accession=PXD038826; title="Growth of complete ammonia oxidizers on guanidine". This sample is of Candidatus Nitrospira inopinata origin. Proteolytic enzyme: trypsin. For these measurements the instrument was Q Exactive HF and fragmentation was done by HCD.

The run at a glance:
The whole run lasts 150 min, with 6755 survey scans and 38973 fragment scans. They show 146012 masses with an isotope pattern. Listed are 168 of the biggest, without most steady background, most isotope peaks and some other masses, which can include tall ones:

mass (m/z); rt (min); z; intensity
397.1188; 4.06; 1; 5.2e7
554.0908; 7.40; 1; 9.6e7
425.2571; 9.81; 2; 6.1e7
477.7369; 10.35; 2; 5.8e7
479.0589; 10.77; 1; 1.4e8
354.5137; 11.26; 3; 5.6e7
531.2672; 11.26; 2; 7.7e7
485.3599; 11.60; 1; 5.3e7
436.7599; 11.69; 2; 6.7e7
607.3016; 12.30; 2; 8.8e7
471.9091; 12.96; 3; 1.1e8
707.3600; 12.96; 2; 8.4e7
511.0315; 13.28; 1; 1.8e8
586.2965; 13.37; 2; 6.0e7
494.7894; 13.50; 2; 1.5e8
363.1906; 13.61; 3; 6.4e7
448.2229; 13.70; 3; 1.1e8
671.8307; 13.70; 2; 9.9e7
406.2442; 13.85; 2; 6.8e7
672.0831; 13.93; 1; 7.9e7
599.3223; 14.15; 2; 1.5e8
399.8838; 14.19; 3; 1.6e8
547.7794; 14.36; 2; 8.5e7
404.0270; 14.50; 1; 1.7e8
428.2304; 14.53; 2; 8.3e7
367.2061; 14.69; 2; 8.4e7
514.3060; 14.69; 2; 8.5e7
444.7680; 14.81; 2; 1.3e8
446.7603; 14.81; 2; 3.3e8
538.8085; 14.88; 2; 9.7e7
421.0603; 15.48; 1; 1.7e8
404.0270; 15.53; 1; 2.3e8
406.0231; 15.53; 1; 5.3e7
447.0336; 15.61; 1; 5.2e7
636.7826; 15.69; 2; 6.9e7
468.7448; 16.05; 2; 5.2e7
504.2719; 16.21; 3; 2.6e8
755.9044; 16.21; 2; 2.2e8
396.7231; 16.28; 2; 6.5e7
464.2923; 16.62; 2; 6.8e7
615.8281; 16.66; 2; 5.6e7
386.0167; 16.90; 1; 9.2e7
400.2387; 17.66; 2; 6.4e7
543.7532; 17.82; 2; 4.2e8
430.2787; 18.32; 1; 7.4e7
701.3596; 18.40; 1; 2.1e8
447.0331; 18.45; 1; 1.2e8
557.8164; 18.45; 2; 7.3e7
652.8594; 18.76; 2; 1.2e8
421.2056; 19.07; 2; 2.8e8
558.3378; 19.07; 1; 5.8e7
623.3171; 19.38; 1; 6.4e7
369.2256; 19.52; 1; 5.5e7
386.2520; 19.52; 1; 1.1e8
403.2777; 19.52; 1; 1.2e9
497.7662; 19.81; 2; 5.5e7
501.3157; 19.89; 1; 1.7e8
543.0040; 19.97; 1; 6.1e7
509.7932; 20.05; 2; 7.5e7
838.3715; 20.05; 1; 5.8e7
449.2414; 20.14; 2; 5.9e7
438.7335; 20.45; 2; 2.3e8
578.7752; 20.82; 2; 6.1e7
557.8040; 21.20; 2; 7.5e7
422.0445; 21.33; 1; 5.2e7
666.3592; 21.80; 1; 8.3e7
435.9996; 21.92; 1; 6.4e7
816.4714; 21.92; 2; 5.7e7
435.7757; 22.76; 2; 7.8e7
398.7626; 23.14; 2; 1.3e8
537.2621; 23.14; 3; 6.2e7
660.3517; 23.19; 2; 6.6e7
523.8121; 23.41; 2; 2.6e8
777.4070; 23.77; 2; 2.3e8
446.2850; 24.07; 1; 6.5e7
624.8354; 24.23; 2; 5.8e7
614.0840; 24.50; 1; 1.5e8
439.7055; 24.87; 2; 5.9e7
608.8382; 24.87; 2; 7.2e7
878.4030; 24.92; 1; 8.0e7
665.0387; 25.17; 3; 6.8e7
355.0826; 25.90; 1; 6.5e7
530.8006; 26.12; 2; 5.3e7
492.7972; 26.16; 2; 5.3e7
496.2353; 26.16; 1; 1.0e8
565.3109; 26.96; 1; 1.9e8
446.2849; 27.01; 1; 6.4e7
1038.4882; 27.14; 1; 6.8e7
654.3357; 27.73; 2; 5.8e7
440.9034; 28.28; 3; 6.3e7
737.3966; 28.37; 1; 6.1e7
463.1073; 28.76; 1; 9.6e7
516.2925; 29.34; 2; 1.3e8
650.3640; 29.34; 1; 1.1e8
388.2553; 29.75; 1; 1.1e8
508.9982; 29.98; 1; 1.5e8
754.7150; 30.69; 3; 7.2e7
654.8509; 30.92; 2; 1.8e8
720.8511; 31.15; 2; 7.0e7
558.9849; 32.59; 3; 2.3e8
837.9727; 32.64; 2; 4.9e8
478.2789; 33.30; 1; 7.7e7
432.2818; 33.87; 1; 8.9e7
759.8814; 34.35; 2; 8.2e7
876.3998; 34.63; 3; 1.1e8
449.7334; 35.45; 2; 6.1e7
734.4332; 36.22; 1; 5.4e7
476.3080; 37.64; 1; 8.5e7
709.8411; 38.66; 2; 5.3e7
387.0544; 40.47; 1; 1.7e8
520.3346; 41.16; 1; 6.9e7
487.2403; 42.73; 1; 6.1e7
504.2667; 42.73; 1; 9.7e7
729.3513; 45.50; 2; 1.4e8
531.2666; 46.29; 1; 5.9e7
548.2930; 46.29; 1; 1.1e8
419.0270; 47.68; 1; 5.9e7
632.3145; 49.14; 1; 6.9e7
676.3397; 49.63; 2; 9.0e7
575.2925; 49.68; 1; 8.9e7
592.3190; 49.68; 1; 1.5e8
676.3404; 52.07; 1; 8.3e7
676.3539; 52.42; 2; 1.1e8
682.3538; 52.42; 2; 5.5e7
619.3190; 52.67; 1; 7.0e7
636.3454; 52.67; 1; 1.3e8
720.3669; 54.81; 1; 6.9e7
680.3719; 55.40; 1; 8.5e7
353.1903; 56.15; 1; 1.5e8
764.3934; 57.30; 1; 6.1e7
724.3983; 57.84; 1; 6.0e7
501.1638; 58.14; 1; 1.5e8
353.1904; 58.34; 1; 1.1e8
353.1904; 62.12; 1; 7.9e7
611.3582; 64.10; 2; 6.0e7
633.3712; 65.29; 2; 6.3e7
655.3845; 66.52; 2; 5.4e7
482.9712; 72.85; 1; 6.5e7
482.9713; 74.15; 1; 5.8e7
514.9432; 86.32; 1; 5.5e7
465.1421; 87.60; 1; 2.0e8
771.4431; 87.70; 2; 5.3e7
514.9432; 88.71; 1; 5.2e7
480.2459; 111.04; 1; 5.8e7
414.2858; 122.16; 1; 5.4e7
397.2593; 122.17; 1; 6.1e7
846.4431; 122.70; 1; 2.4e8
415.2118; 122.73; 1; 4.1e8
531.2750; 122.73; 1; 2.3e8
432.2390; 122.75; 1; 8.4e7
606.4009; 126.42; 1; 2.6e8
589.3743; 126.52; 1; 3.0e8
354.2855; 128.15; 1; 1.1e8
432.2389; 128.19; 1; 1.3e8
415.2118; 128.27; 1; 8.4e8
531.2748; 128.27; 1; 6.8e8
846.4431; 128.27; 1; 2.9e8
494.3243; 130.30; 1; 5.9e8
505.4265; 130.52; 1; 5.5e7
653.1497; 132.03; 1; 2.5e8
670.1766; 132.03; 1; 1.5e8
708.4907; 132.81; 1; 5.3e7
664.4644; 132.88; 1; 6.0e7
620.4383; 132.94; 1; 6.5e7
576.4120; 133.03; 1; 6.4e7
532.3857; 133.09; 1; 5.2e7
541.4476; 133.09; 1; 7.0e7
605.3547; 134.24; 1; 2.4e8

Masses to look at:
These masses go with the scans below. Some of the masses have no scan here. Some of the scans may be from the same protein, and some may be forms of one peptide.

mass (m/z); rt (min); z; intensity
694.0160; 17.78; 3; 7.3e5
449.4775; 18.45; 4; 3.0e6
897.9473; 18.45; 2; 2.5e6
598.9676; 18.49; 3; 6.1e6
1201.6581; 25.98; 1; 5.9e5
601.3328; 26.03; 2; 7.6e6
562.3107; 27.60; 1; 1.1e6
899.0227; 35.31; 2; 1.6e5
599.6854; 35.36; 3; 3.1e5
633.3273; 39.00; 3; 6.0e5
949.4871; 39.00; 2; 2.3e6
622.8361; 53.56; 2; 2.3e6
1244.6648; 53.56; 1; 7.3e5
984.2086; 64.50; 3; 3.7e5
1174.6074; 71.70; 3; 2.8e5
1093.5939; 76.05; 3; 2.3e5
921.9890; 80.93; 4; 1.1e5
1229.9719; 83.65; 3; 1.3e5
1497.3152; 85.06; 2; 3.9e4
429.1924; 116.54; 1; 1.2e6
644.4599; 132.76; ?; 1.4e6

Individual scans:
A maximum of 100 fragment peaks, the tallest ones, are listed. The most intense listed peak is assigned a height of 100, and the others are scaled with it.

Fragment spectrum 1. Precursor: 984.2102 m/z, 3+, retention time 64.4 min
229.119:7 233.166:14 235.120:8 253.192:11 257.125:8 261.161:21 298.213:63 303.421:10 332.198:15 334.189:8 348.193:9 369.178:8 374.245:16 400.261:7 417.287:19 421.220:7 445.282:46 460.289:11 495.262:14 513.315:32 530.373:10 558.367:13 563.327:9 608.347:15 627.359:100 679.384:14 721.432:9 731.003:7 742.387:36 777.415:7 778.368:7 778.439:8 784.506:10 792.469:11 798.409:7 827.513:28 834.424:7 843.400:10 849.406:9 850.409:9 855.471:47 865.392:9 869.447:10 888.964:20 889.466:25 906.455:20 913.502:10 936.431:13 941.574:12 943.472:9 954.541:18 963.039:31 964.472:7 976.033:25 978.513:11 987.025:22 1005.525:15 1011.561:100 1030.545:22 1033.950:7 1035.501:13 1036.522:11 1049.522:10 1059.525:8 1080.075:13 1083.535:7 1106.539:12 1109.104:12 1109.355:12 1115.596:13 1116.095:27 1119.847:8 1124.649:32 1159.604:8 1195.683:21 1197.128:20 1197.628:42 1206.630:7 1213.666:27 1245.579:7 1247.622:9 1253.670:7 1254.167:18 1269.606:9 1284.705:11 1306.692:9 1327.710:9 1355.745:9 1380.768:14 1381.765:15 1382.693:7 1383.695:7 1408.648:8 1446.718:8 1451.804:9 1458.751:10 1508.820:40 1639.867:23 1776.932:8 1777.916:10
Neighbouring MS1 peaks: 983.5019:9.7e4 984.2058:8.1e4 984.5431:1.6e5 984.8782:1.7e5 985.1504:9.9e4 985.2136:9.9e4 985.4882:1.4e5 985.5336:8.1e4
Fragment assignments: 513.315 (y4) | 627.359 (y5 +N) | 742.387 (y6 +D) | 855.471 (y7 +I) | 954.541 (y8 +V) | 1011.561 (y9 +G) | 1124.649 (y10 +I) | 1195.683 (y11 +A) | 1380.768 (y13 +GQ) | 1451.804 (y14 +A) | 1508.820 (y15 +G) | 1639.867 (y16 +M) | 1776.932 (y17 +H) | 888.964 (y17++) | 987.025 (y19++ +PV) | 1030.545 (y20++ +S) | 1080.075 (y21++ +V) | 1115.596 (y22++ +A) | 1197.128 (y23++ +Y) | 1253.670 (y24++ +L) | 298.213 (b3 +AIL) | 445.282 (b4 +F) | 558.367 (b5 +L) | 721.432 (b6 +Y) | 792.469 (b7 +A) | 417.287 (a4) | 530.373 (a5) | 229.119 (internal ID) | 233.166 (internal LF-CO) | 257.125 (internal AGQ) | 261.161 (internal LF) | 334.189 (internal PVH) | 348.193 (internal LYA) | 374.245 (internal ILF) | 421.220 (internal SPVH) | 495.262 (internal FLYA) | 889.466 (y17++ isotope) | 1116.095 (y22++ isotope) | 1197.628 (y23++ isotope) | 1254.167 (y24++ isotope) | 1381.765 (y13 isotope)
Peptide: AILFLYAVSPVHMGAGQAIGVIDNPIQR, probability 0.99

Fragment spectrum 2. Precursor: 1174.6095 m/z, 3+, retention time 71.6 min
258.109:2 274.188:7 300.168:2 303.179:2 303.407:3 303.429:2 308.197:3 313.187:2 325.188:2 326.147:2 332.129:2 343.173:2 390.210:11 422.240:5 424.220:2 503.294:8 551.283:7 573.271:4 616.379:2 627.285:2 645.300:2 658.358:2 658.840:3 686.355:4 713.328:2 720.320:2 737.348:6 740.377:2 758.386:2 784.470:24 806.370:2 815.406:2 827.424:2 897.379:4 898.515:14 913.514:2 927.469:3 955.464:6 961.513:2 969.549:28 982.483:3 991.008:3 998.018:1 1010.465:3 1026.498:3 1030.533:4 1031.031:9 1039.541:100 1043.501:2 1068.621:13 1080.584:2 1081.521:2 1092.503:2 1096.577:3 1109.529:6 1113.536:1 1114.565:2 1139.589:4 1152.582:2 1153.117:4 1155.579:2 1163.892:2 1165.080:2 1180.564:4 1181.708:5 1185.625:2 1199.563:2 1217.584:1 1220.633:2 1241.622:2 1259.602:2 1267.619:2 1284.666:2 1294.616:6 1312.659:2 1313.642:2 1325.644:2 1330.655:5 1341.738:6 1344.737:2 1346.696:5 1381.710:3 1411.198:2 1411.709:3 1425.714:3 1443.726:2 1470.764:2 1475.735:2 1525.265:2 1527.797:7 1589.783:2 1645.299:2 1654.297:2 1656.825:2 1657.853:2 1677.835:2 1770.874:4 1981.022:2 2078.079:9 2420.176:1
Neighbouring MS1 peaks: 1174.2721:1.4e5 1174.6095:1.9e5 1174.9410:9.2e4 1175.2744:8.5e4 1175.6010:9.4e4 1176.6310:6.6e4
Fragment assignments: 303.179 (y2 +QR) | 390.210 (y3 +S) | 503.294 (y4 +L) | 616.379 (y5 +L) | 784.470 (y7 +PA) | 898.515 (y8 +N) | 969.549 (y9 +A) | 1068.621 (y10 +V) | 1181.708 (y11 +L) | 1341.738 (y12 +C(+57.02)) | 1470.764 (y13 +E) | 1527.797 (y14 +G) | 1656.825 (y15 +E) | 1770.874 (y16 +N) | 1981.022 (y18 +PL) | 991.008 (y18++) | 2078.079 (y19 +P) | 1039.541 (y19++) | 573.271 (b6) | 686.355 (b7 +I) | 1259.602 (b12) | 1330.655 (b13 +A) | 1443.726 (b14 +L) | 1030.533 (y19-H2O++) | 1031.031 (y19-NH3++) | 927.469 (b10-H2O) | 1113.536 (b11-H2O) | 1241.622 (b12-H2O) | 1312.659 (b13-H2O) | 1313.642 (b13-NH3) | 1425.714 (b14-H2O) | 658.358 (a7) | 308.197 (internal LPP) | 313.187 (internal QAL) | 325.188 (internal PLN) | 332.129 (internal MEA) | 422.240 (internal PPLN) | 551.283 (internal PPLNE)
Peptide: LMEAAGISATWQALPPLNEGEC(+57.02)LVANPALLSQR as its M+1 isotope, probability 0.99

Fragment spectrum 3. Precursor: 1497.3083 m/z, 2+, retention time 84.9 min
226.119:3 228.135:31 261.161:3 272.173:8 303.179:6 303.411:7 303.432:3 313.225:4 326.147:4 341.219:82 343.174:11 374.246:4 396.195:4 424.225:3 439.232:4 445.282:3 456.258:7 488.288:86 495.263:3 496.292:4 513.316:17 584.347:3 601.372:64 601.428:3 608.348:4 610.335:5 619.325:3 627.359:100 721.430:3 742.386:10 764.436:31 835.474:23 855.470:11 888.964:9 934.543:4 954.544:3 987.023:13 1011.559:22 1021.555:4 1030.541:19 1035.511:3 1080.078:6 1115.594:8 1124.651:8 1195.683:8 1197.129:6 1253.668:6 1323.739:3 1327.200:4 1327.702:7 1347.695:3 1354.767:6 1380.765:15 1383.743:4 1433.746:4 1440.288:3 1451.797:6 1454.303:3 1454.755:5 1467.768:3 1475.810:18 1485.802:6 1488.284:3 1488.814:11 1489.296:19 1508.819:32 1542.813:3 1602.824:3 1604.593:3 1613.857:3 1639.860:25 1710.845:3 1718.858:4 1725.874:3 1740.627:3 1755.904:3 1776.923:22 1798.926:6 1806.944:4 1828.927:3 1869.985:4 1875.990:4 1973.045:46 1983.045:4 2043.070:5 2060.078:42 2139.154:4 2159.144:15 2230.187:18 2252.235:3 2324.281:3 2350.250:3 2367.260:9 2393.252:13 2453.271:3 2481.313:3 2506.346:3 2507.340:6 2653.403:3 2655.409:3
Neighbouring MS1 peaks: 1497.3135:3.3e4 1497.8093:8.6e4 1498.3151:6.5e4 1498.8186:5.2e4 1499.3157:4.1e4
Relative to scan 1, the neutral mass is about 42.99 Da heavier. Shared peaks include that scan's y17, y17++, y19++, y20++, y21++, y22++, y23++ and y24++. Shifted by that mass: scan 1's b4 to 488.288, b5 to 601.372, b6 to 764.436, b7 to 835.474.
Fragment assignments: 303.179 (y2 +QR) | 513.316 (y4 +PI) | 627.359 (y5 +N) | 742.386 (y6 +D) | 855.470 (y7 +I) | 954.544 (y8 +V) | 1011.559 (y9 +G) | 1124.651 (y10 +I) | 1195.683 (y11 +A) | 1323.739 (y12 +Q) | 1380.765 (y13 +G) | 1451.797 (y14 +A) | 1508.819 (y15 +G) | 1639.860 (y16 +M) | 1776.923 (y17 +H) | 888.964 (y17++) | 1875.990 (y18 +V) | 1973.045 (y19 +P) | 987.023 (y19++) | 2060.078 (y20 +S) | 1030.541 (y20++) | 2159.144 (y21 +V) | 1080.078 (y21++) | 2230.187 (y22 +A) | 1115.594 (y22++) | 2393.252 (y23 +Y) | 1197.129 (y23++) | 2506.346 (y24 +L) | 1253.668 (y24++) | 2653.403 (y25 +F) | 1327.200 (y25++) | 1383.743 (y26++ +L) | 1440.288 (y27++ +I) | 228.135 (b2 +(+43.01)-AI) | 341.219 (b3 +L) | 488.288 (b4 +F) | 601.372 (b5 +L) | 764.436 (b6 +Y) | 835.474 (b7 +A) | 934.543 (b8 +V) | 1354.767 (b12) | 1485.802 (b13 +M) | 1542.813 (b14 +G) | 1613.857 (b15 +A) | 1798.926 (b17 +GQ) | 1869.985 (b18 +A) | 1983.045 (b19 +I) | 2139.154 (b21 +GV) | 2252.235 (b22 +I) | 2367.260 (b23 +D) | 2481.313 (b24 +N) | 496.292 (y4-NH3) | 610.335 (y5-NH3) | 2350.250 (b23-NH3) | 313.225 (a3) | 261.161 (internal LF) | 374.246 (internal ILF) | 424.225 (internal FLY) | 495.263 (internal FLYA) | 1327.702 (y25++ isotope) | 2507.340 (y24 isotope)
Peptide: (+43.01)-AILFLYAVSPVHMGAGQAIGVIDNPIQR, probability 0.90

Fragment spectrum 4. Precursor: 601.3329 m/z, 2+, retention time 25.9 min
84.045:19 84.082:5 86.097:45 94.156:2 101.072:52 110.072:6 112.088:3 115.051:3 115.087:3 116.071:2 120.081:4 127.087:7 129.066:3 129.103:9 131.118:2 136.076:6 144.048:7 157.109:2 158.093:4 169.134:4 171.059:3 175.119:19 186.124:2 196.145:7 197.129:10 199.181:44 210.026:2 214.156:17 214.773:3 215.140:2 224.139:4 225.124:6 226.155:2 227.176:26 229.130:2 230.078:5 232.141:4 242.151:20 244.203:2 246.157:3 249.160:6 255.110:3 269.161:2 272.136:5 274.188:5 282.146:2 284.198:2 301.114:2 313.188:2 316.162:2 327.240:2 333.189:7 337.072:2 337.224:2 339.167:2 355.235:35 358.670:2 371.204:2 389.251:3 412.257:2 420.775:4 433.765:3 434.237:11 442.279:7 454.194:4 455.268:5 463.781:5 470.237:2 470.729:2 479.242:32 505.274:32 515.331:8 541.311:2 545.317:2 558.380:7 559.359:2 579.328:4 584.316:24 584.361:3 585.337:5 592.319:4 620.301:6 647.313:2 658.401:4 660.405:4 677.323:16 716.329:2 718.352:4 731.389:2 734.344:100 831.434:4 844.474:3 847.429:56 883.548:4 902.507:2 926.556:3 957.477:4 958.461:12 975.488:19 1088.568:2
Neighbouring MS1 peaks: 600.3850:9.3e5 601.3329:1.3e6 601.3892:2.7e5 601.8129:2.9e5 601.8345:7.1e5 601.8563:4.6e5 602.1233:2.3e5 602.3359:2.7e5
Fragment assignments: 175.119 (y1 +R) | 232.141 (y2 +G) | 333.189 (y3 +T) | 434.237 (y4 +T) | 505.274 (y5 +A) | 620.301 (y6 +D) | 677.323 (y7 +G) | 339.167 (y7++) | 734.344 (y8 +G) | 847.429 (y9 +I) | 975.488 (y10 +Q) | 1088.568 (y11 +L) | 227.176 (b2 +LL) | 355.235 (b3 +Q) | 157.109 (y1-H2O) | 158.093 (y1-NH3) | 316.162 (y3-NH3) | 716.329 (y8-H2O) | 358.670 (y8-H2O++) | 957.477 (y10-H2O) | 958.461 (y10-NH3) | 479.242 (y10-H2O++) | 337.224 (b3-H2O) | 199.181 (a2) | 327.240 (a3) | 115.051 (internal GG) | 214.156 (internal LQ-CO) | 230.078 (internal GGD) | 242.151 (internal LQ) | 301.114 (internal GGDA) | 412.257 (internal LQIG) | 84.045 (imm. Q-NH3) | 86.097 (imm. L/I) | 101.072 (imm. Q) | 112.088 (imm. R-NH3)
Peptide: LLQIGGDATTGR, probability 0.99

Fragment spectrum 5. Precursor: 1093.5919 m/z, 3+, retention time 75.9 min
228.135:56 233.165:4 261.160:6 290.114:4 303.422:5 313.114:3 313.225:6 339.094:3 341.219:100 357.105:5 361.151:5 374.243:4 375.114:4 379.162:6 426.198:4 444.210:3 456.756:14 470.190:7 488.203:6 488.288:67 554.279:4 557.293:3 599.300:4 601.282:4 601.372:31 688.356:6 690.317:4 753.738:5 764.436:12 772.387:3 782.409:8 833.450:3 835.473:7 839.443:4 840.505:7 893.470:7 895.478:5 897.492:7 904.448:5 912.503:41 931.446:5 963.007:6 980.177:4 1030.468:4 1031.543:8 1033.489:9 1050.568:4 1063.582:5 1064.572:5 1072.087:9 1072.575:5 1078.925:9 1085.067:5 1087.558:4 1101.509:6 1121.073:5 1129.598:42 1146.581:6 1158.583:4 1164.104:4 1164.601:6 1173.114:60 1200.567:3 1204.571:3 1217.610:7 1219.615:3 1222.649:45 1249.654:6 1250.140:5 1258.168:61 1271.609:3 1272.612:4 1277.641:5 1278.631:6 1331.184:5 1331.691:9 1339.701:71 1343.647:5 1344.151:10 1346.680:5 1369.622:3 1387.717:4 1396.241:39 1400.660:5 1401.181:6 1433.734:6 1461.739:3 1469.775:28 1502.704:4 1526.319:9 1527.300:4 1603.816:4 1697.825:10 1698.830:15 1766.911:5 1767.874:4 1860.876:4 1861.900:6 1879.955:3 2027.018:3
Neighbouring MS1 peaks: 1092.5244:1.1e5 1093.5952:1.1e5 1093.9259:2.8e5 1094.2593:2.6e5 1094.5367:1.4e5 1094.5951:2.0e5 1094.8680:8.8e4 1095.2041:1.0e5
Fragment assignments: 912.503 (y7) | 456.756 (y7++) | 833.450 (y15++) | 897.492 (y17++ +GA) | 963.007 (y18++ +M) | 1031.543 (y19++ +H) | 1129.598 (y21++ +PV) | 1173.114 (y22++ +S) | 1222.649 (y23++ +V) | 1258.168 (y24++ +A) | 1339.701 (y25++ +Y) | 1396.241 (y26++ +L) | 1469.775 (y27++ +F) | 1526.319 (y28++ +L) | 228.135 (b2 +(+43.01)-AI) | 341.219 (b3 +L) | 488.288 (b4 +F) | 601.372 (b5 +L) | 764.436 (b6 +Y) | 835.473 (b7 +A) | 895.478 (y7-NH3) | 1164.104 (y22-H2O++) | 1164.601 (y22-NH3++) | 1249.654 (y24-NH3++) | 1331.184 (y25-NH3++) | 1387.717 (y26-NH3++) | 313.225 (a3) | 233.165 (internal LF-CO) | 261.160 (internal LF) | 374.243 (internal ILF) | 1331.691 (y25-NH3++ isotope)
Peptide: (+43.01)-AILFLYAVSPVHMGAGQAIGVIDNPIQRER, probability 0.35; another sequence or form, probability 0.65

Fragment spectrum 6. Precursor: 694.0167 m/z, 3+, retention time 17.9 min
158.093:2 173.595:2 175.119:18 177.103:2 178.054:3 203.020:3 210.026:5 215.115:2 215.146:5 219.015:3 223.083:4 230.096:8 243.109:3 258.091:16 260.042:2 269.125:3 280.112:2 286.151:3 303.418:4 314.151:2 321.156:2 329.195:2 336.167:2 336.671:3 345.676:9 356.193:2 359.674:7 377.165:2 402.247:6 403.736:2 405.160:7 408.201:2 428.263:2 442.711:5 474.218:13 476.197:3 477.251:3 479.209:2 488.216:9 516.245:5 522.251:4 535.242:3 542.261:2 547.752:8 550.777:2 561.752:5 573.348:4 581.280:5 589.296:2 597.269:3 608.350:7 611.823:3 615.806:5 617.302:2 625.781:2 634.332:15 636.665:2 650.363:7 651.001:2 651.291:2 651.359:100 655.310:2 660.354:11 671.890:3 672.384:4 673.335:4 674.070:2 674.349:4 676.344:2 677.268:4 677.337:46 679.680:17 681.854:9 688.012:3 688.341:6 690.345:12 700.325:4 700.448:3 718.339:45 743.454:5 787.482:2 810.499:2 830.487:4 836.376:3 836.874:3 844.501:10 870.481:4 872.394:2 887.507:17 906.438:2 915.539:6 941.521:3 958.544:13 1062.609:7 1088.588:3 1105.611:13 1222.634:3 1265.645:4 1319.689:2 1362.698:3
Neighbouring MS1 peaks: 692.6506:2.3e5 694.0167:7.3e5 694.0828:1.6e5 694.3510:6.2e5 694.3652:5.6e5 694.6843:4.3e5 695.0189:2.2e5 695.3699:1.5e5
Fragment assignments: 175.119 (y1 +R) | 402.247 (y4 +GAV) | 573.348 (y5 +K(+43.01)) | 743.454 (y7 +GI) | 830.487 (y8 +S) | 887.507 (y9 +G) | 958.544 (y10 +A) | 1105.611 (y11 +F) | 1265.645 (y12 +C(+57.02)) | 1362.698 (y13 +P) | 681.854 (y13++) | 651.001 (y18+++) | 286.151 (b2 +ER) | 581.280 (b5 +HTG) | 718.339 (b6 +H) | 359.674 (b6++) | 408.201 (b7++ +P) | 488.216 (b8++ +C(+57.02)) | 561.752 (b9++ +F) | 597.269 (b10++ +A) | 625.781 (b11++ +G) | 158.093 (y1-NH3) | 870.481 (y9-NH3) | 941.521 (y10-NH3) | 1088.588 (y11-NH3) | 673.335 (y13-NH3++) | 269.125 (b2-NH3) | 700.325 (b6-H2O) | 479.209 (b8-H2O++) | 690.345 (a6) | 688.012 (precursor-H2O+++) | 688.341 (precursor-NH3+++) | 405.160 (internal PC(+57.02)F) | 476.197 (internal PC(+57.02)FA)
Peptide: ERHTGHPC(+57.02)FAGSGIK(+43.01)GAVR, probability 0.90

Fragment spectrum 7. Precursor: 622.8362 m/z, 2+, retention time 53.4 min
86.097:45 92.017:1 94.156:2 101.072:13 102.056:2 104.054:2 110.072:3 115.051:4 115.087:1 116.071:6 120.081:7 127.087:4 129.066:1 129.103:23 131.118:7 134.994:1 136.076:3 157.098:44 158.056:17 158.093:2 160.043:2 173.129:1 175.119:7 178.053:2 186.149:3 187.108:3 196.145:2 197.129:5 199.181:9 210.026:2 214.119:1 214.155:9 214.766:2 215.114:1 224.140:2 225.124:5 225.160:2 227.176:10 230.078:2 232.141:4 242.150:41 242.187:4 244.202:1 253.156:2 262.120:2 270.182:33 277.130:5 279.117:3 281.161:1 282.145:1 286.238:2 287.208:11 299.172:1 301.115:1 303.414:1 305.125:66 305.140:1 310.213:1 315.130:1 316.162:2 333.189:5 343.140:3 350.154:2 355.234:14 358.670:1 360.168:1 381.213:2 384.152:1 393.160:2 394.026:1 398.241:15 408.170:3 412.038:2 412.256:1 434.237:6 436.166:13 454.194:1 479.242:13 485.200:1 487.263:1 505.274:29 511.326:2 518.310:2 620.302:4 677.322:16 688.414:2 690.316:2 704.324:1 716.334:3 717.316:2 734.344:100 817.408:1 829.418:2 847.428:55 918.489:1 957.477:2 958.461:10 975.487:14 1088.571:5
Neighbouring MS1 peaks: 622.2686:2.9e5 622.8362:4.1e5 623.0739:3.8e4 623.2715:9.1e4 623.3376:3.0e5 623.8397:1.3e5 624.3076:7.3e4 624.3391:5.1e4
Relative to scan 4, this peptide measures about 43.01 Da heavier. Shared peaks include that scan's y4, y5, y6, y7, y8, y9, y10 and y11. Shifted by that mass: that scan's b2 to 270.182, b3 to 398.241.
Fragment assignments: 175.119 (y1 +R) | 232.141 (y2 +G) | 333.189 (y3 +T) | 434.237 (y4 +T) | 505.274 (y5 +A) | 620.302 (y6 +D) | 677.322 (y7 +G) | 734.344 (y8 +G) | 847.428 (y9 +I) | 975.487 (y10 +Q) | 1088.571 (y11 +L) | 157.098 (b1 +(+43.01)-L) | 270.182 (b2 +L) | 398.241 (b3 +Q) | 511.326 (b4 +I) | 158.093 (y1-NH3) | 215.114 (y2-NH3) | 316.162 (y3-NH3) | 487.263 (y5-H2O) | 716.334 (y8-H2O) | 717.316 (y8-NH3) | 358.670 (y8-H2O++) | 829.418 (y9-H2O) | 957.477 (y10-H2O) | 958.461 (y10-NH3) | 479.242 (y10-H2O++) | 381.213 (b3-NH3) | 129.103 (a1) | 242.187 (a2) | 115.051 (internal GG) | 214.155 (internal LQ-CO) | 230.078 (internal GGD) | 242.150 (internal LQ) | 299.172 (internal QIG) | 301.115 (internal GGDA) | 355.234 (internal LQI) | 412.256 (internal LQIG) | 86.097 (imm. L/I) | 101.072 (imm. Q)
Peptide: (+43.01)-LLQIGGDATTGR, probability 0.85; another sequence or form, probability 0.15

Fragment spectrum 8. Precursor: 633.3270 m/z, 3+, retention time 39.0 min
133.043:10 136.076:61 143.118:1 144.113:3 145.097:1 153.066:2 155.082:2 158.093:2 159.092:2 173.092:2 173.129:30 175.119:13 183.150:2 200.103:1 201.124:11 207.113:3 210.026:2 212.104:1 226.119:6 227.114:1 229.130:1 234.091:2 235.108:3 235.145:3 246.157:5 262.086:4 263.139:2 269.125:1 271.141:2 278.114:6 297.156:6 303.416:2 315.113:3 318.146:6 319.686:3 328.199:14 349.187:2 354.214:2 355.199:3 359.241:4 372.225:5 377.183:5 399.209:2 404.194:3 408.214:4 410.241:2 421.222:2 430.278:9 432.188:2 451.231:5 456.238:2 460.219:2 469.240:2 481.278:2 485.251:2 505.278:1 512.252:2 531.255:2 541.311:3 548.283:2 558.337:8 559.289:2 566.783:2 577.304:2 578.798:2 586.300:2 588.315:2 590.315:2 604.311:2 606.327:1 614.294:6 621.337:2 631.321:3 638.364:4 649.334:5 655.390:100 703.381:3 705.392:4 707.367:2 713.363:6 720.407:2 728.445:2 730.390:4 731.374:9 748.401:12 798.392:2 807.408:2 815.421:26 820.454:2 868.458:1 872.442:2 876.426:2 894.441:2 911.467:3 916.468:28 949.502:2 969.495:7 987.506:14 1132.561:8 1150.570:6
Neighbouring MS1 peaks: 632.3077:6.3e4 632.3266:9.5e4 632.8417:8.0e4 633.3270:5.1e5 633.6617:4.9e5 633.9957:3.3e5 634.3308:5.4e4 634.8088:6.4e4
Fragment assignments: 175.119 (y1 +R) | 246.157 (y2 +A) | 359.241 (y3 +L) | 430.278 (y4 +A) | 558.337 (y5 +Q) | 655.390 (y6 +P) | 328.199 (y6++) | 815.421 (y7 +C(+57.02)) | 408.214 (y7++) | 916.468 (y8 +T) | 987.506 (y9 +A) | 1150.570 (y10 +Y) | 604.311 (y16+++) | 201.124 (b2 +SL) | 372.225 (b3 +K(+43.01)) | 649.334 (b6 +GGY) | 748.401 (b7 +V) | 911.467 (b8 +Y) | 456.238 (b8++) | 158.093 (y1-NH3) | 229.130 (y2-NH3) | 541.311 (y5-NH3) | 638.364 (y6-NH3) | 319.686 (y6-NH3++) | 798.392 (y7-NH3) | 969.495 (y9-H2O) | 485.251 (y9-H2O++) | 1132.561 (y10-H2O) | 566.783 (y10-H2O++) | 354.214 (b3-H2O) | 355.199 (b3-NH3) | 469.240 (b5-NH3) | 631.321 (b6-H2O) | 730.390 (b7-H2O) | 731.374 (b7-NH3) | 894.441 (b8-NH3) | 173.129 (a2) | 621.337 (a6) | 720.407 (a7) | 145.097 (internal AT-CO) | 155.082 (internal AT-H2O) | 173.092 (internal AT) | 200.103 (internal QA) | 207.113 (internal YA-CO) | 226.119 (internal PQ) | 234.091 (internal TC(+57.02)-CO) | 235.108 (internal YA) | 235.145 (internal YV-CO) | 262.086 (internal TC(+57.02)) | 263.139 (internal YV) | 278.114 (internal GGY) | 297.156 (internal PQA) | 377.183 (internal GGYV) | 410.241 (internal PQAL) | 481.278 (internal PQALA) | 133.043 (imm. C(cam)) | 136.076 (imm. Y)
Peptide: SLK(+43.01)GGYVYATC(+57.02)PQALAR, probability 0.85; another sequence or form, probability 0.15

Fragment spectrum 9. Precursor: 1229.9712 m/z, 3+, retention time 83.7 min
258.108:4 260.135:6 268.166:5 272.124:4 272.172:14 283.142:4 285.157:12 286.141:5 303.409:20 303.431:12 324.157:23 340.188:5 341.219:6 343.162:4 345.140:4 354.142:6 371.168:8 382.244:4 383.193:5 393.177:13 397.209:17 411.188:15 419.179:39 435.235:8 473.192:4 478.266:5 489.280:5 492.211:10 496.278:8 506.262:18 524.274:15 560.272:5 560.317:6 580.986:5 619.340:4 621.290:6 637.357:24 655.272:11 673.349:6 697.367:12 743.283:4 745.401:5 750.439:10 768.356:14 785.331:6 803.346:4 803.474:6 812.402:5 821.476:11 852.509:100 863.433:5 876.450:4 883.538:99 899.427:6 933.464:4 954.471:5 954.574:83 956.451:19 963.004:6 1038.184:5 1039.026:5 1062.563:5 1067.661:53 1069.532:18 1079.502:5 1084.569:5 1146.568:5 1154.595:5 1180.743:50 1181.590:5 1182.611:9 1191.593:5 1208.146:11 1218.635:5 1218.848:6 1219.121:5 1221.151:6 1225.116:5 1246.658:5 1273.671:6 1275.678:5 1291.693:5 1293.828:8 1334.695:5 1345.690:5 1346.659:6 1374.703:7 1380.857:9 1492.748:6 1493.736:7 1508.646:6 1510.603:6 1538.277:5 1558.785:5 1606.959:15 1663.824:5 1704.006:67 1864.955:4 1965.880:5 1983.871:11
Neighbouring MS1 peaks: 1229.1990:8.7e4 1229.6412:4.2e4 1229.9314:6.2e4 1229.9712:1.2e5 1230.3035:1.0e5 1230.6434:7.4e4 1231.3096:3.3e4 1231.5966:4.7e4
Fragment assignments: 489.280 (y4) | 560.317 (y5 +A) | 883.538 (y8 +PIL) | 954.574 (y9 +A) | 1067.661 (y10 +I) | 1180.743 (y11 +L) | 1293.828 (y12 +I) | 1380.857 (y13 +S) | 1606.959 (y15 +PE) | 1704.006 (y16 +P) | 852.509 (y16++) | 473.192 (b4) | 803.346 (b8) | 1983.871 (b19) | 785.331 (b8-H2O) | 1508.646 (b15-H2O) | 1965.880 (b19-H2O) | 258.108 (internal AAD) | 324.157 (internal PPE) | 343.162 (internal DGGL) | 345.140 (internal TEN) | 411.188 (internal PPES) | 524.274 (internal PPESI) | 637.357 (internal PPESIL)
Peptide: IDDETGTAADGGLFYTENLPPESILIAPILASQVR as its M+1 isotope, probability 0.90

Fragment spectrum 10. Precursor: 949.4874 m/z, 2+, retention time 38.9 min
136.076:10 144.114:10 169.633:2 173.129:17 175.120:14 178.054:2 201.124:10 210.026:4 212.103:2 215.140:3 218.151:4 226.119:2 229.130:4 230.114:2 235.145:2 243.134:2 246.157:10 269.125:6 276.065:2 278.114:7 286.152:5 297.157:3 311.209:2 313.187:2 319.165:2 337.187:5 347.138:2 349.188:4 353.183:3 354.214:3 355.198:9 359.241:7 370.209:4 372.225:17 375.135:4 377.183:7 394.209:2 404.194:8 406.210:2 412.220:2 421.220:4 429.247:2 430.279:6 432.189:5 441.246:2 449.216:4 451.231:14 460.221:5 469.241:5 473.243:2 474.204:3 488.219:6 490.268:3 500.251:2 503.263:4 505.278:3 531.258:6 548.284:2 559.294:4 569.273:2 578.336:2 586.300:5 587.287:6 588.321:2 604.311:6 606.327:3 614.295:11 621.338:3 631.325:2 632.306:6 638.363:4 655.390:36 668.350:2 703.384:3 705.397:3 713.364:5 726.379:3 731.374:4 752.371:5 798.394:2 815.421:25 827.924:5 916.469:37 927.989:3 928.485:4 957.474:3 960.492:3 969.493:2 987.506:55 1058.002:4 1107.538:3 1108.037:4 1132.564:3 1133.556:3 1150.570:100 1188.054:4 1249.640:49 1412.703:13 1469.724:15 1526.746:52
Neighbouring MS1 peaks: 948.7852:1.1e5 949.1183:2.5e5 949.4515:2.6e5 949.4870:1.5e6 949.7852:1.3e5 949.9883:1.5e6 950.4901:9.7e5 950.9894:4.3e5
Same neutral mass as scan 8, at another charge and at about the same time. Recurring here: that scan's y2, y3, y4, y6, y7, y8, y9 and y10.
Fragment assignments: 175.120 (y1 +R) | 246.157 (y2 +A) | 359.241 (y3 +L) | 430.279 (y4 +A) | 655.390 (y6 +PQ) | 815.421 (y7 +C(+57.02)) | 916.469 (y8 +T) | 987.506 (y9 +A) | 1150.570 (y10 +Y) | 1249.640 (y11 +V) | 1412.703 (y12 +Y) | 1469.724 (y13 +G) | 1526.746 (y14 +G) | 201.124 (b2 +SL) | 372.225 (b3 +K(+43.01)) | 429.247 (b4 +G) | 229.130 (y2-NH3) | 638.363 (y6-NH3) | 798.394 (y7-NH3) | 969.493 (y9-H2O) | 1132.564 (y10-H2O) | 354.214 (b3-H2O) | 355.198 (b3-NH3) | 412.220 (b4-NH3) | 469.241 (b5-NH3) | 631.325 (b6-H2O) | 632.306 (b6-NH3) | 731.374 (b7-NH3) | 173.129 (a2) | 226.119 (internal PQ) | 278.114 (internal GGY) | 286.152 (internal K(+43.01)GG) | 297.157 (internal PQA) | 313.187 (internal QAL) | 377.183 (internal GGYV) | 449.216 (internal K(+43.01)GGY) | 136.076 (imm. Y)
Peptide: SLK(+43.01)GGYVYATC(+57.02)PQALAR, probability 0.80; (+43.01)-SLKGGYVYATC(+57.02)PQALAR, probability 0.05
These differ only in where the modification sits.

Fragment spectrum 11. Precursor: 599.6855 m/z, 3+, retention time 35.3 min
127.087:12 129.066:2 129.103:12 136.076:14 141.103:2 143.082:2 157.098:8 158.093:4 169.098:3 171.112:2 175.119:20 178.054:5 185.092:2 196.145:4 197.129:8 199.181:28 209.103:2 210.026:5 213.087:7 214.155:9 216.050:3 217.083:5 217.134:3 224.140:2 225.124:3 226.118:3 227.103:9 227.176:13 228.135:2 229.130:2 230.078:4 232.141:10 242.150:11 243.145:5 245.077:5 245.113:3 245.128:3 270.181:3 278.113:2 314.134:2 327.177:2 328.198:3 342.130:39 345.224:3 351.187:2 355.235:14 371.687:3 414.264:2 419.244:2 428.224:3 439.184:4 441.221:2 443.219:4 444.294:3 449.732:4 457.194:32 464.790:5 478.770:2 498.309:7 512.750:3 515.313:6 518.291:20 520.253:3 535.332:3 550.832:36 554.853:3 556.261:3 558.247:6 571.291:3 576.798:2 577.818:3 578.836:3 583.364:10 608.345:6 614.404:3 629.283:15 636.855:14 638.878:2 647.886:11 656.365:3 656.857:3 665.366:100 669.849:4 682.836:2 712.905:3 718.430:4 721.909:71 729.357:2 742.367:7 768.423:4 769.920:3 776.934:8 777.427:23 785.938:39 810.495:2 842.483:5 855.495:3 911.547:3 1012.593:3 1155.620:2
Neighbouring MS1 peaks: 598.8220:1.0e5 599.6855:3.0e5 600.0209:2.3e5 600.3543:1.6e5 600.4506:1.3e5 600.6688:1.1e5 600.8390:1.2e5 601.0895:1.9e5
Relative to scan 4, this peptide measures about 595.38 Da heavier. Recurring here: that scan's b2, b3 and y1. Moved by the same mass, divided by the ion's charge: that scan's y7++ to 636.855 (y13++ here).
Fragment assignments: 175.119 (y1 +R) | 345.224 (y3 +VA) | 444.294 (y4 +V) | 614.404 (y6 +GL) | 414.264 (y8++ +GR) | 464.790 (y9++ +T) | 515.313 (y10++ +T) | 550.832 (y11++ +A) | 608.345 (y12++ +D) | 636.855 (y13++ +G) | 665.366 (y14++ +G) | 721.909 (y15++ +I) | 785.938 (y16++ +Q) | 842.483 (y17++ +L) | 227.176 (b2 +LL) | 355.235 (b3 +Q) | 768.423 (b8) | 158.093 (y1-NH3) | 229.130 (y2-NH3) | 328.198 (y3-NH3) | 810.495 (y8-NH3) | 911.547 (y9-NH3) | 1012.593 (y10-NH3) | 656.365 (y14-H2O++) | 656.857 (y14-NH3++) | 712.905 (y15-H2O++) | 776.934 (y16-H2O++) | 777.427 (y16-NH3++) | 199.181 (a2) | 171.112 (internal IG) | 214.155 (internal LQ-CO) | 228.135 (internal IGG) | 230.078 (internal GGD) | 242.150 (internal LQ) | 270.181 (internal GLV)
Peptide: LLQIGGDATTGRGLVVAR, probability 0.99

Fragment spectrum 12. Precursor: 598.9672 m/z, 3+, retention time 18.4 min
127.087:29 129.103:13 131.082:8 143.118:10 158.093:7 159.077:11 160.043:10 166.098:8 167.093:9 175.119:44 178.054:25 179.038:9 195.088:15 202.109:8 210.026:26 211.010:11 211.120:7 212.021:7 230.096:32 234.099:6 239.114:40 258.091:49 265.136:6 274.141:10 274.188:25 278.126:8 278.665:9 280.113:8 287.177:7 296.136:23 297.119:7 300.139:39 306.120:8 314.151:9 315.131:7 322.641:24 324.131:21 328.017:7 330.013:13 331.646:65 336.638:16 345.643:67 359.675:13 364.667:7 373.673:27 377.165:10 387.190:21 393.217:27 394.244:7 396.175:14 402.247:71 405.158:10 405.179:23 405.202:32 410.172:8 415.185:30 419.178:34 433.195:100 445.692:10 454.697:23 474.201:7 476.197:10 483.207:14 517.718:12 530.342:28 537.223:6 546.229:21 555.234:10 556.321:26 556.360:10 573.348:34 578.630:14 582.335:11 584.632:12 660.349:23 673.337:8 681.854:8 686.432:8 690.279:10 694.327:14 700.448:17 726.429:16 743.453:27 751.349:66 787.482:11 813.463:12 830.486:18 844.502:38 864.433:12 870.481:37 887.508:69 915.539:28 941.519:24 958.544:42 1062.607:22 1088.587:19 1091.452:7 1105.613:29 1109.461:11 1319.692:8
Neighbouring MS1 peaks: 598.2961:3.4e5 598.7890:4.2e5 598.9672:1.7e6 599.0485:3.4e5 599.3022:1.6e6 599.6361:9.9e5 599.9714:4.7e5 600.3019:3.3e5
Compared with scan 6, this peptide measures about 285.15 Da lighter. Shared peaks include scan 6's y4, y5, y7, y8, y9, y10, y11 and y13++. Shifted by that mass, divided by the ion's charge: scan 6's b5 to 296.136 (b3 here), b6 to 433.195 (b4 here), b8++ to 345.643 (b6++ here), b9++ to 419.178 (b7++ here), b10++ to 454.697 (b8++ here).
Fragment assignments: 175.119 (y1 +R) | 274.188 (y2 +V) | 402.247 (y4 +GA) | 573.348 (y5 +K(+43.01)) | 287.177 (y5++) | 686.432 (y6 +I) | 743.453 (y7 +G) | 830.486 (y8 +S) | 887.508 (y9 +G) | 958.544 (y10 +A) | 1105.613 (y11 +F) | 681.854 (y13++ +PC(+57.02)) | 239.114 (b2 +HT) | 296.136 (b3 +G) | 433.195 (b4 +H) | 690.279 (b6 +PC(+57.02)) | 345.643 (b6++) | 419.178 (b7++ +F) | 454.697 (b8++ +A) | 483.207 (b9++ +G) | 1109.461 (b11 +SG) | 555.234 (b11++) | 158.093 (y1-NH3) | 556.321 (y5-NH3) | 278.665 (y5-NH3++) | 726.429 (y7-NH3) | 813.463 (y8-NH3) | 870.481 (y9-NH3) | 941.519 (y10-NH3) | 1088.587 (y11-NH3) | 673.337 (y13-NH3++) | 278.126 (b3-H2O) | 415.185 (b4-H2O) | 336.638 (b6-H2O++) | 410.172 (b7-H2O++) | 445.692 (b8-H2O++) | 474.201 (b9-H2O++) | 517.718 (b10-H2O++) | 1091.452 (b11-H2O) | 546.229 (b11-H2O++) | 211.120 (a2) | 405.202 (a4) | 131.082 (internal TG-CO) | 159.077 (internal TG) | 167.093 (internal GH-CO) | 195.088 (internal GH) | 230.096 (internal PC(+57.02)-CO) | 258.091 (internal PC(+57.02)) | 405.158 (internal PC(+57.02)F) | 476.197 (internal PC(+57.02)FA)
Peptide: HTGHPC(+57.02)FAGSGIK(+43.01)GAVR, probability 0.90

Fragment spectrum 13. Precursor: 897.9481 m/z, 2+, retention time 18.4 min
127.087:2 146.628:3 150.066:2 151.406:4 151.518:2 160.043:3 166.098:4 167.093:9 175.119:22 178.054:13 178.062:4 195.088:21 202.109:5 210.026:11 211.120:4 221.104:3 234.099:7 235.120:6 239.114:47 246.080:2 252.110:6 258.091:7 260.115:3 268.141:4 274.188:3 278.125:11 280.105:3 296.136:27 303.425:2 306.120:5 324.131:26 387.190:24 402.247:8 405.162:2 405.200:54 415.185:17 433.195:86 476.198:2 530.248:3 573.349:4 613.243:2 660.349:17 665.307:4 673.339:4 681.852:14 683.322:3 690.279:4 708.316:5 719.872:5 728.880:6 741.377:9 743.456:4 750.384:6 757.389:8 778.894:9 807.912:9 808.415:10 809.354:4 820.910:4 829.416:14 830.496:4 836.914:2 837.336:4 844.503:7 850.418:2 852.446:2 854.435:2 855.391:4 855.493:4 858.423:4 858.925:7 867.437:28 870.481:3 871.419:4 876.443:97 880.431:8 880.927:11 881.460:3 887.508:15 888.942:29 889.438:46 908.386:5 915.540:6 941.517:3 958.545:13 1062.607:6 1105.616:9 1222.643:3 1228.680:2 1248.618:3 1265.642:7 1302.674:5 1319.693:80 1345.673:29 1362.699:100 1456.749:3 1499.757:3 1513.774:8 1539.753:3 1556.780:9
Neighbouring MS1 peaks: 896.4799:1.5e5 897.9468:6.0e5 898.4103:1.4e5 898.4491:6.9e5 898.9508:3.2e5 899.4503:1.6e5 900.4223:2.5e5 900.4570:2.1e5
Same neutral mass as scan 12, in a different charge state and at about the same time. Shared peaks include scan 12's y2, y4, y5, y7, y9, y10, y11 and y13++.
Fragment assignments: 175.119 (y1 +R) | 274.188 (y2 +V) | 402.247 (y4 +GA) | 573.349 (y5 +K(+43.01)) | 743.456 (y7 +GI) | 887.508 (y9 +GS) | 958.545 (y10 +A) | 1105.616 (y11 +F) | 1265.642 (y12 +C(+57.02)) | 1362.699 (y13 +P) | 681.852 (y13++) | 1499.757 (y14 +H) | 750.384 (y14++) | 1556.780 (y15 +G) | 778.894 (y15++) | 829.416 (y16++ +T) | 239.114 (b2 +HT) | 296.136 (b3 +G) | 433.195 (b4 +H) | 530.248 (b5 +P) | 690.279 (b6 +C(+57.02)) | 908.386 (b8 +FA) | 870.481 (y9-NH3) | 941.517 (y10-NH3) | 1248.618 (y12-NH3) | 1345.673 (y13-NH3) | 673.339 (y13-NH3++) | 741.377 (y14-H2O++) | 1539.753 (y15-NH3) | 820.910 (y16-NH3++) | 221.104 (b2-H2O) | 278.125 (b3-H2O) | 415.185 (b4-H2O) | 211.120 (a2) | 268.141 (a3) | 405.200 (a4) | 888.942 (precursor-H2O++) | 889.438 (precursor-NH3++) | 167.093 (internal GH-CO) | 195.088 (internal GH) | 235.120 (internal HP) | 258.091 (internal PC(+57.02)) | 405.162 (internal PC(+57.02)F) | 476.198 (internal PC(+57.02)FA)
Peptide: HTGHPC(+57.02)FAGSGIK(+43.01)GAVR, probability 0.85; another sequence or form, probability 0.15

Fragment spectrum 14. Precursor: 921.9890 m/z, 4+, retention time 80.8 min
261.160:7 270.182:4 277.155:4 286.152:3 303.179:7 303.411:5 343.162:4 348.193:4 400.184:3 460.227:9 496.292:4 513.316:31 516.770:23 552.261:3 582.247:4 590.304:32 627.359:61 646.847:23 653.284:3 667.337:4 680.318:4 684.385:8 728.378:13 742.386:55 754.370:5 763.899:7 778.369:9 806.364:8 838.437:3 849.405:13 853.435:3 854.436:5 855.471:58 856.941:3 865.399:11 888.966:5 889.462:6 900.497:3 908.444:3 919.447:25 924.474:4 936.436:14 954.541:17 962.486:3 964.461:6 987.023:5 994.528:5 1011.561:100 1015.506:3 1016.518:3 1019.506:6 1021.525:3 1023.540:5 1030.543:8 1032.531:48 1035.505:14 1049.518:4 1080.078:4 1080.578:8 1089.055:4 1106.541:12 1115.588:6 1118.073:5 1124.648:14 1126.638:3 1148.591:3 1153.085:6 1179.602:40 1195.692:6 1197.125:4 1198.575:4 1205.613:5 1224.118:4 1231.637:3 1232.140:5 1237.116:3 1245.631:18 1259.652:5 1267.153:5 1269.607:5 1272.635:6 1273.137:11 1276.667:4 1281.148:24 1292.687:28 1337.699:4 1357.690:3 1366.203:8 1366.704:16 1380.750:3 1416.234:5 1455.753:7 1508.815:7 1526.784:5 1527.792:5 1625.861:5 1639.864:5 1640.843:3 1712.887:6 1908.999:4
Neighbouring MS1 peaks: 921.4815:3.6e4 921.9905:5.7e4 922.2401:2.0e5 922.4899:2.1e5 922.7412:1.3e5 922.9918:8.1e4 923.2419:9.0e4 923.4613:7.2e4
Fragment assignments: nothing assigned
Peptide: unassigned

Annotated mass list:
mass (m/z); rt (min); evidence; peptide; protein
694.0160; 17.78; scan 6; ERHTGHPC(+57.02)FAGSGIK(+43.01)GAVR; CRISPR type III-B/RAMP module RAMP protein Cmr4 (A0A0S4KRR3)
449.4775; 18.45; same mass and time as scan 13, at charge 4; HTGHPC(+57.02)FAGSGIK(+43.01)GAVR; CRISPR type III-B/RAMP module RAMP protein Cmr4 (A0A0S4KRR3)
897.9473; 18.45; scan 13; HTGHPC(+57.02)FAGSGIK(+43.01)GAVR; CRISPR type III-B/RAMP module RAMP protein Cmr4 (A0A0S4KRR3)
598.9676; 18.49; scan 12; HTGHPC(+57.02)FAGSGIK(+43.01)GAVR; CRISPR type III-B/RAMP module RAMP protein Cmr4 (A0A0S4KRR3)
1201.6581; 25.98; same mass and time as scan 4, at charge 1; LLQIGGDATTGR; CRISPR type III-B/RAMP module RAMP protein Cmr4 (A0A0S4KRR3)
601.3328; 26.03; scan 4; LLQIGGDATTGR; CRISPR type III-B/RAMP module RAMP protein Cmr4 (A0A0S4KRR3)
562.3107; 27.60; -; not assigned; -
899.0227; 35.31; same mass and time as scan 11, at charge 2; LLQIGGDATTGRGLVVAR; CRISPR type III-B/RAMP module RAMP protein Cmr4 (A0A0S4KRR3)
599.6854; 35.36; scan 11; LLQIGGDATTGRGLVVAR; CRISPR type III-B/RAMP module RAMP protein Cmr4 (A0A0S4KRR3)
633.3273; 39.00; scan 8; SLK(+43.01)GGYVYATC(+57.02)PQALAR; CRISPR type III-B/RAMP module RAMP protein Cmr4 (A0A0S4KRR3)
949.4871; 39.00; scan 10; SLK(+43.01)GGYVYATC(+57.02)PQALAR (site uncertain); CRISPR type III-B/RAMP module RAMP protein Cmr4 (A0A0S4KRR3)
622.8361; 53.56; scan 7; (+43.01)-LLQIGGDATTGR; CRISPR type III-B/RAMP module RAMP protein Cmr4 (A0A0S4KRR3)
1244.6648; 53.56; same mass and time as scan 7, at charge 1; (+43.01)-LLQIGGDATTGR; CRISPR type III-B/RAMP module RAMP protein Cmr4 (A0A0S4KRR3)
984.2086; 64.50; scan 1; AILFLYAVSPVHMGAGQAIGVIDNPIQR; CRISPR type III-B/RAMP module RAMP protein Cmr4 (A0A0S4KRR3)
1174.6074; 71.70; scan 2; LMEAAGISATWQALPPLNEGEC(+57.02)LVANPALLSQR as its M+1 isotope; CRISPR type III-B/RAMP module RAMP protein Cmr4 (A0A0S4KRR3)
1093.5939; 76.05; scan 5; (+43.01)-AILFLYAVSPVHMGAGQAIGVIDNPIQRER (only a guess); CRISPR type III-B/RAMP module RAMP protein Cmr4 (A0A0S4KRR3), if the peptide is right
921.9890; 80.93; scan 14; not assigned; -
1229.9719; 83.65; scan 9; IDDETGTAADGGLFYTENLPPESILIAPILASQVR as its M+1 isotope; CRISPR type III-B/RAMP module RAMP protein Cmr4 (A0A0S4KRR3)
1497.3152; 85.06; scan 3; (+43.01)-AILFLYAVSPVHMGAGQAIGVIDNPIQR; CRISPR type III-B/RAMP module RAMP protein Cmr4 (A0A0S4KRR3)
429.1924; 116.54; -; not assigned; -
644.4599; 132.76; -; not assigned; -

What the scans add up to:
- Scans 1, 2, 3, 4, 6, 7, 8, 9, 10, 11, 12 and 13: 8 peptides of CRISPR type III-B/RAMP module RAMP protein Cmr4 (NITINOP_1041, A0A0S4KRR3, Candidatus Nitrospira). These scans cover residues 6-52, 97-113, 117-149, 229-263 and 291-308 of its 322 residues. Scan 5 may belong here too.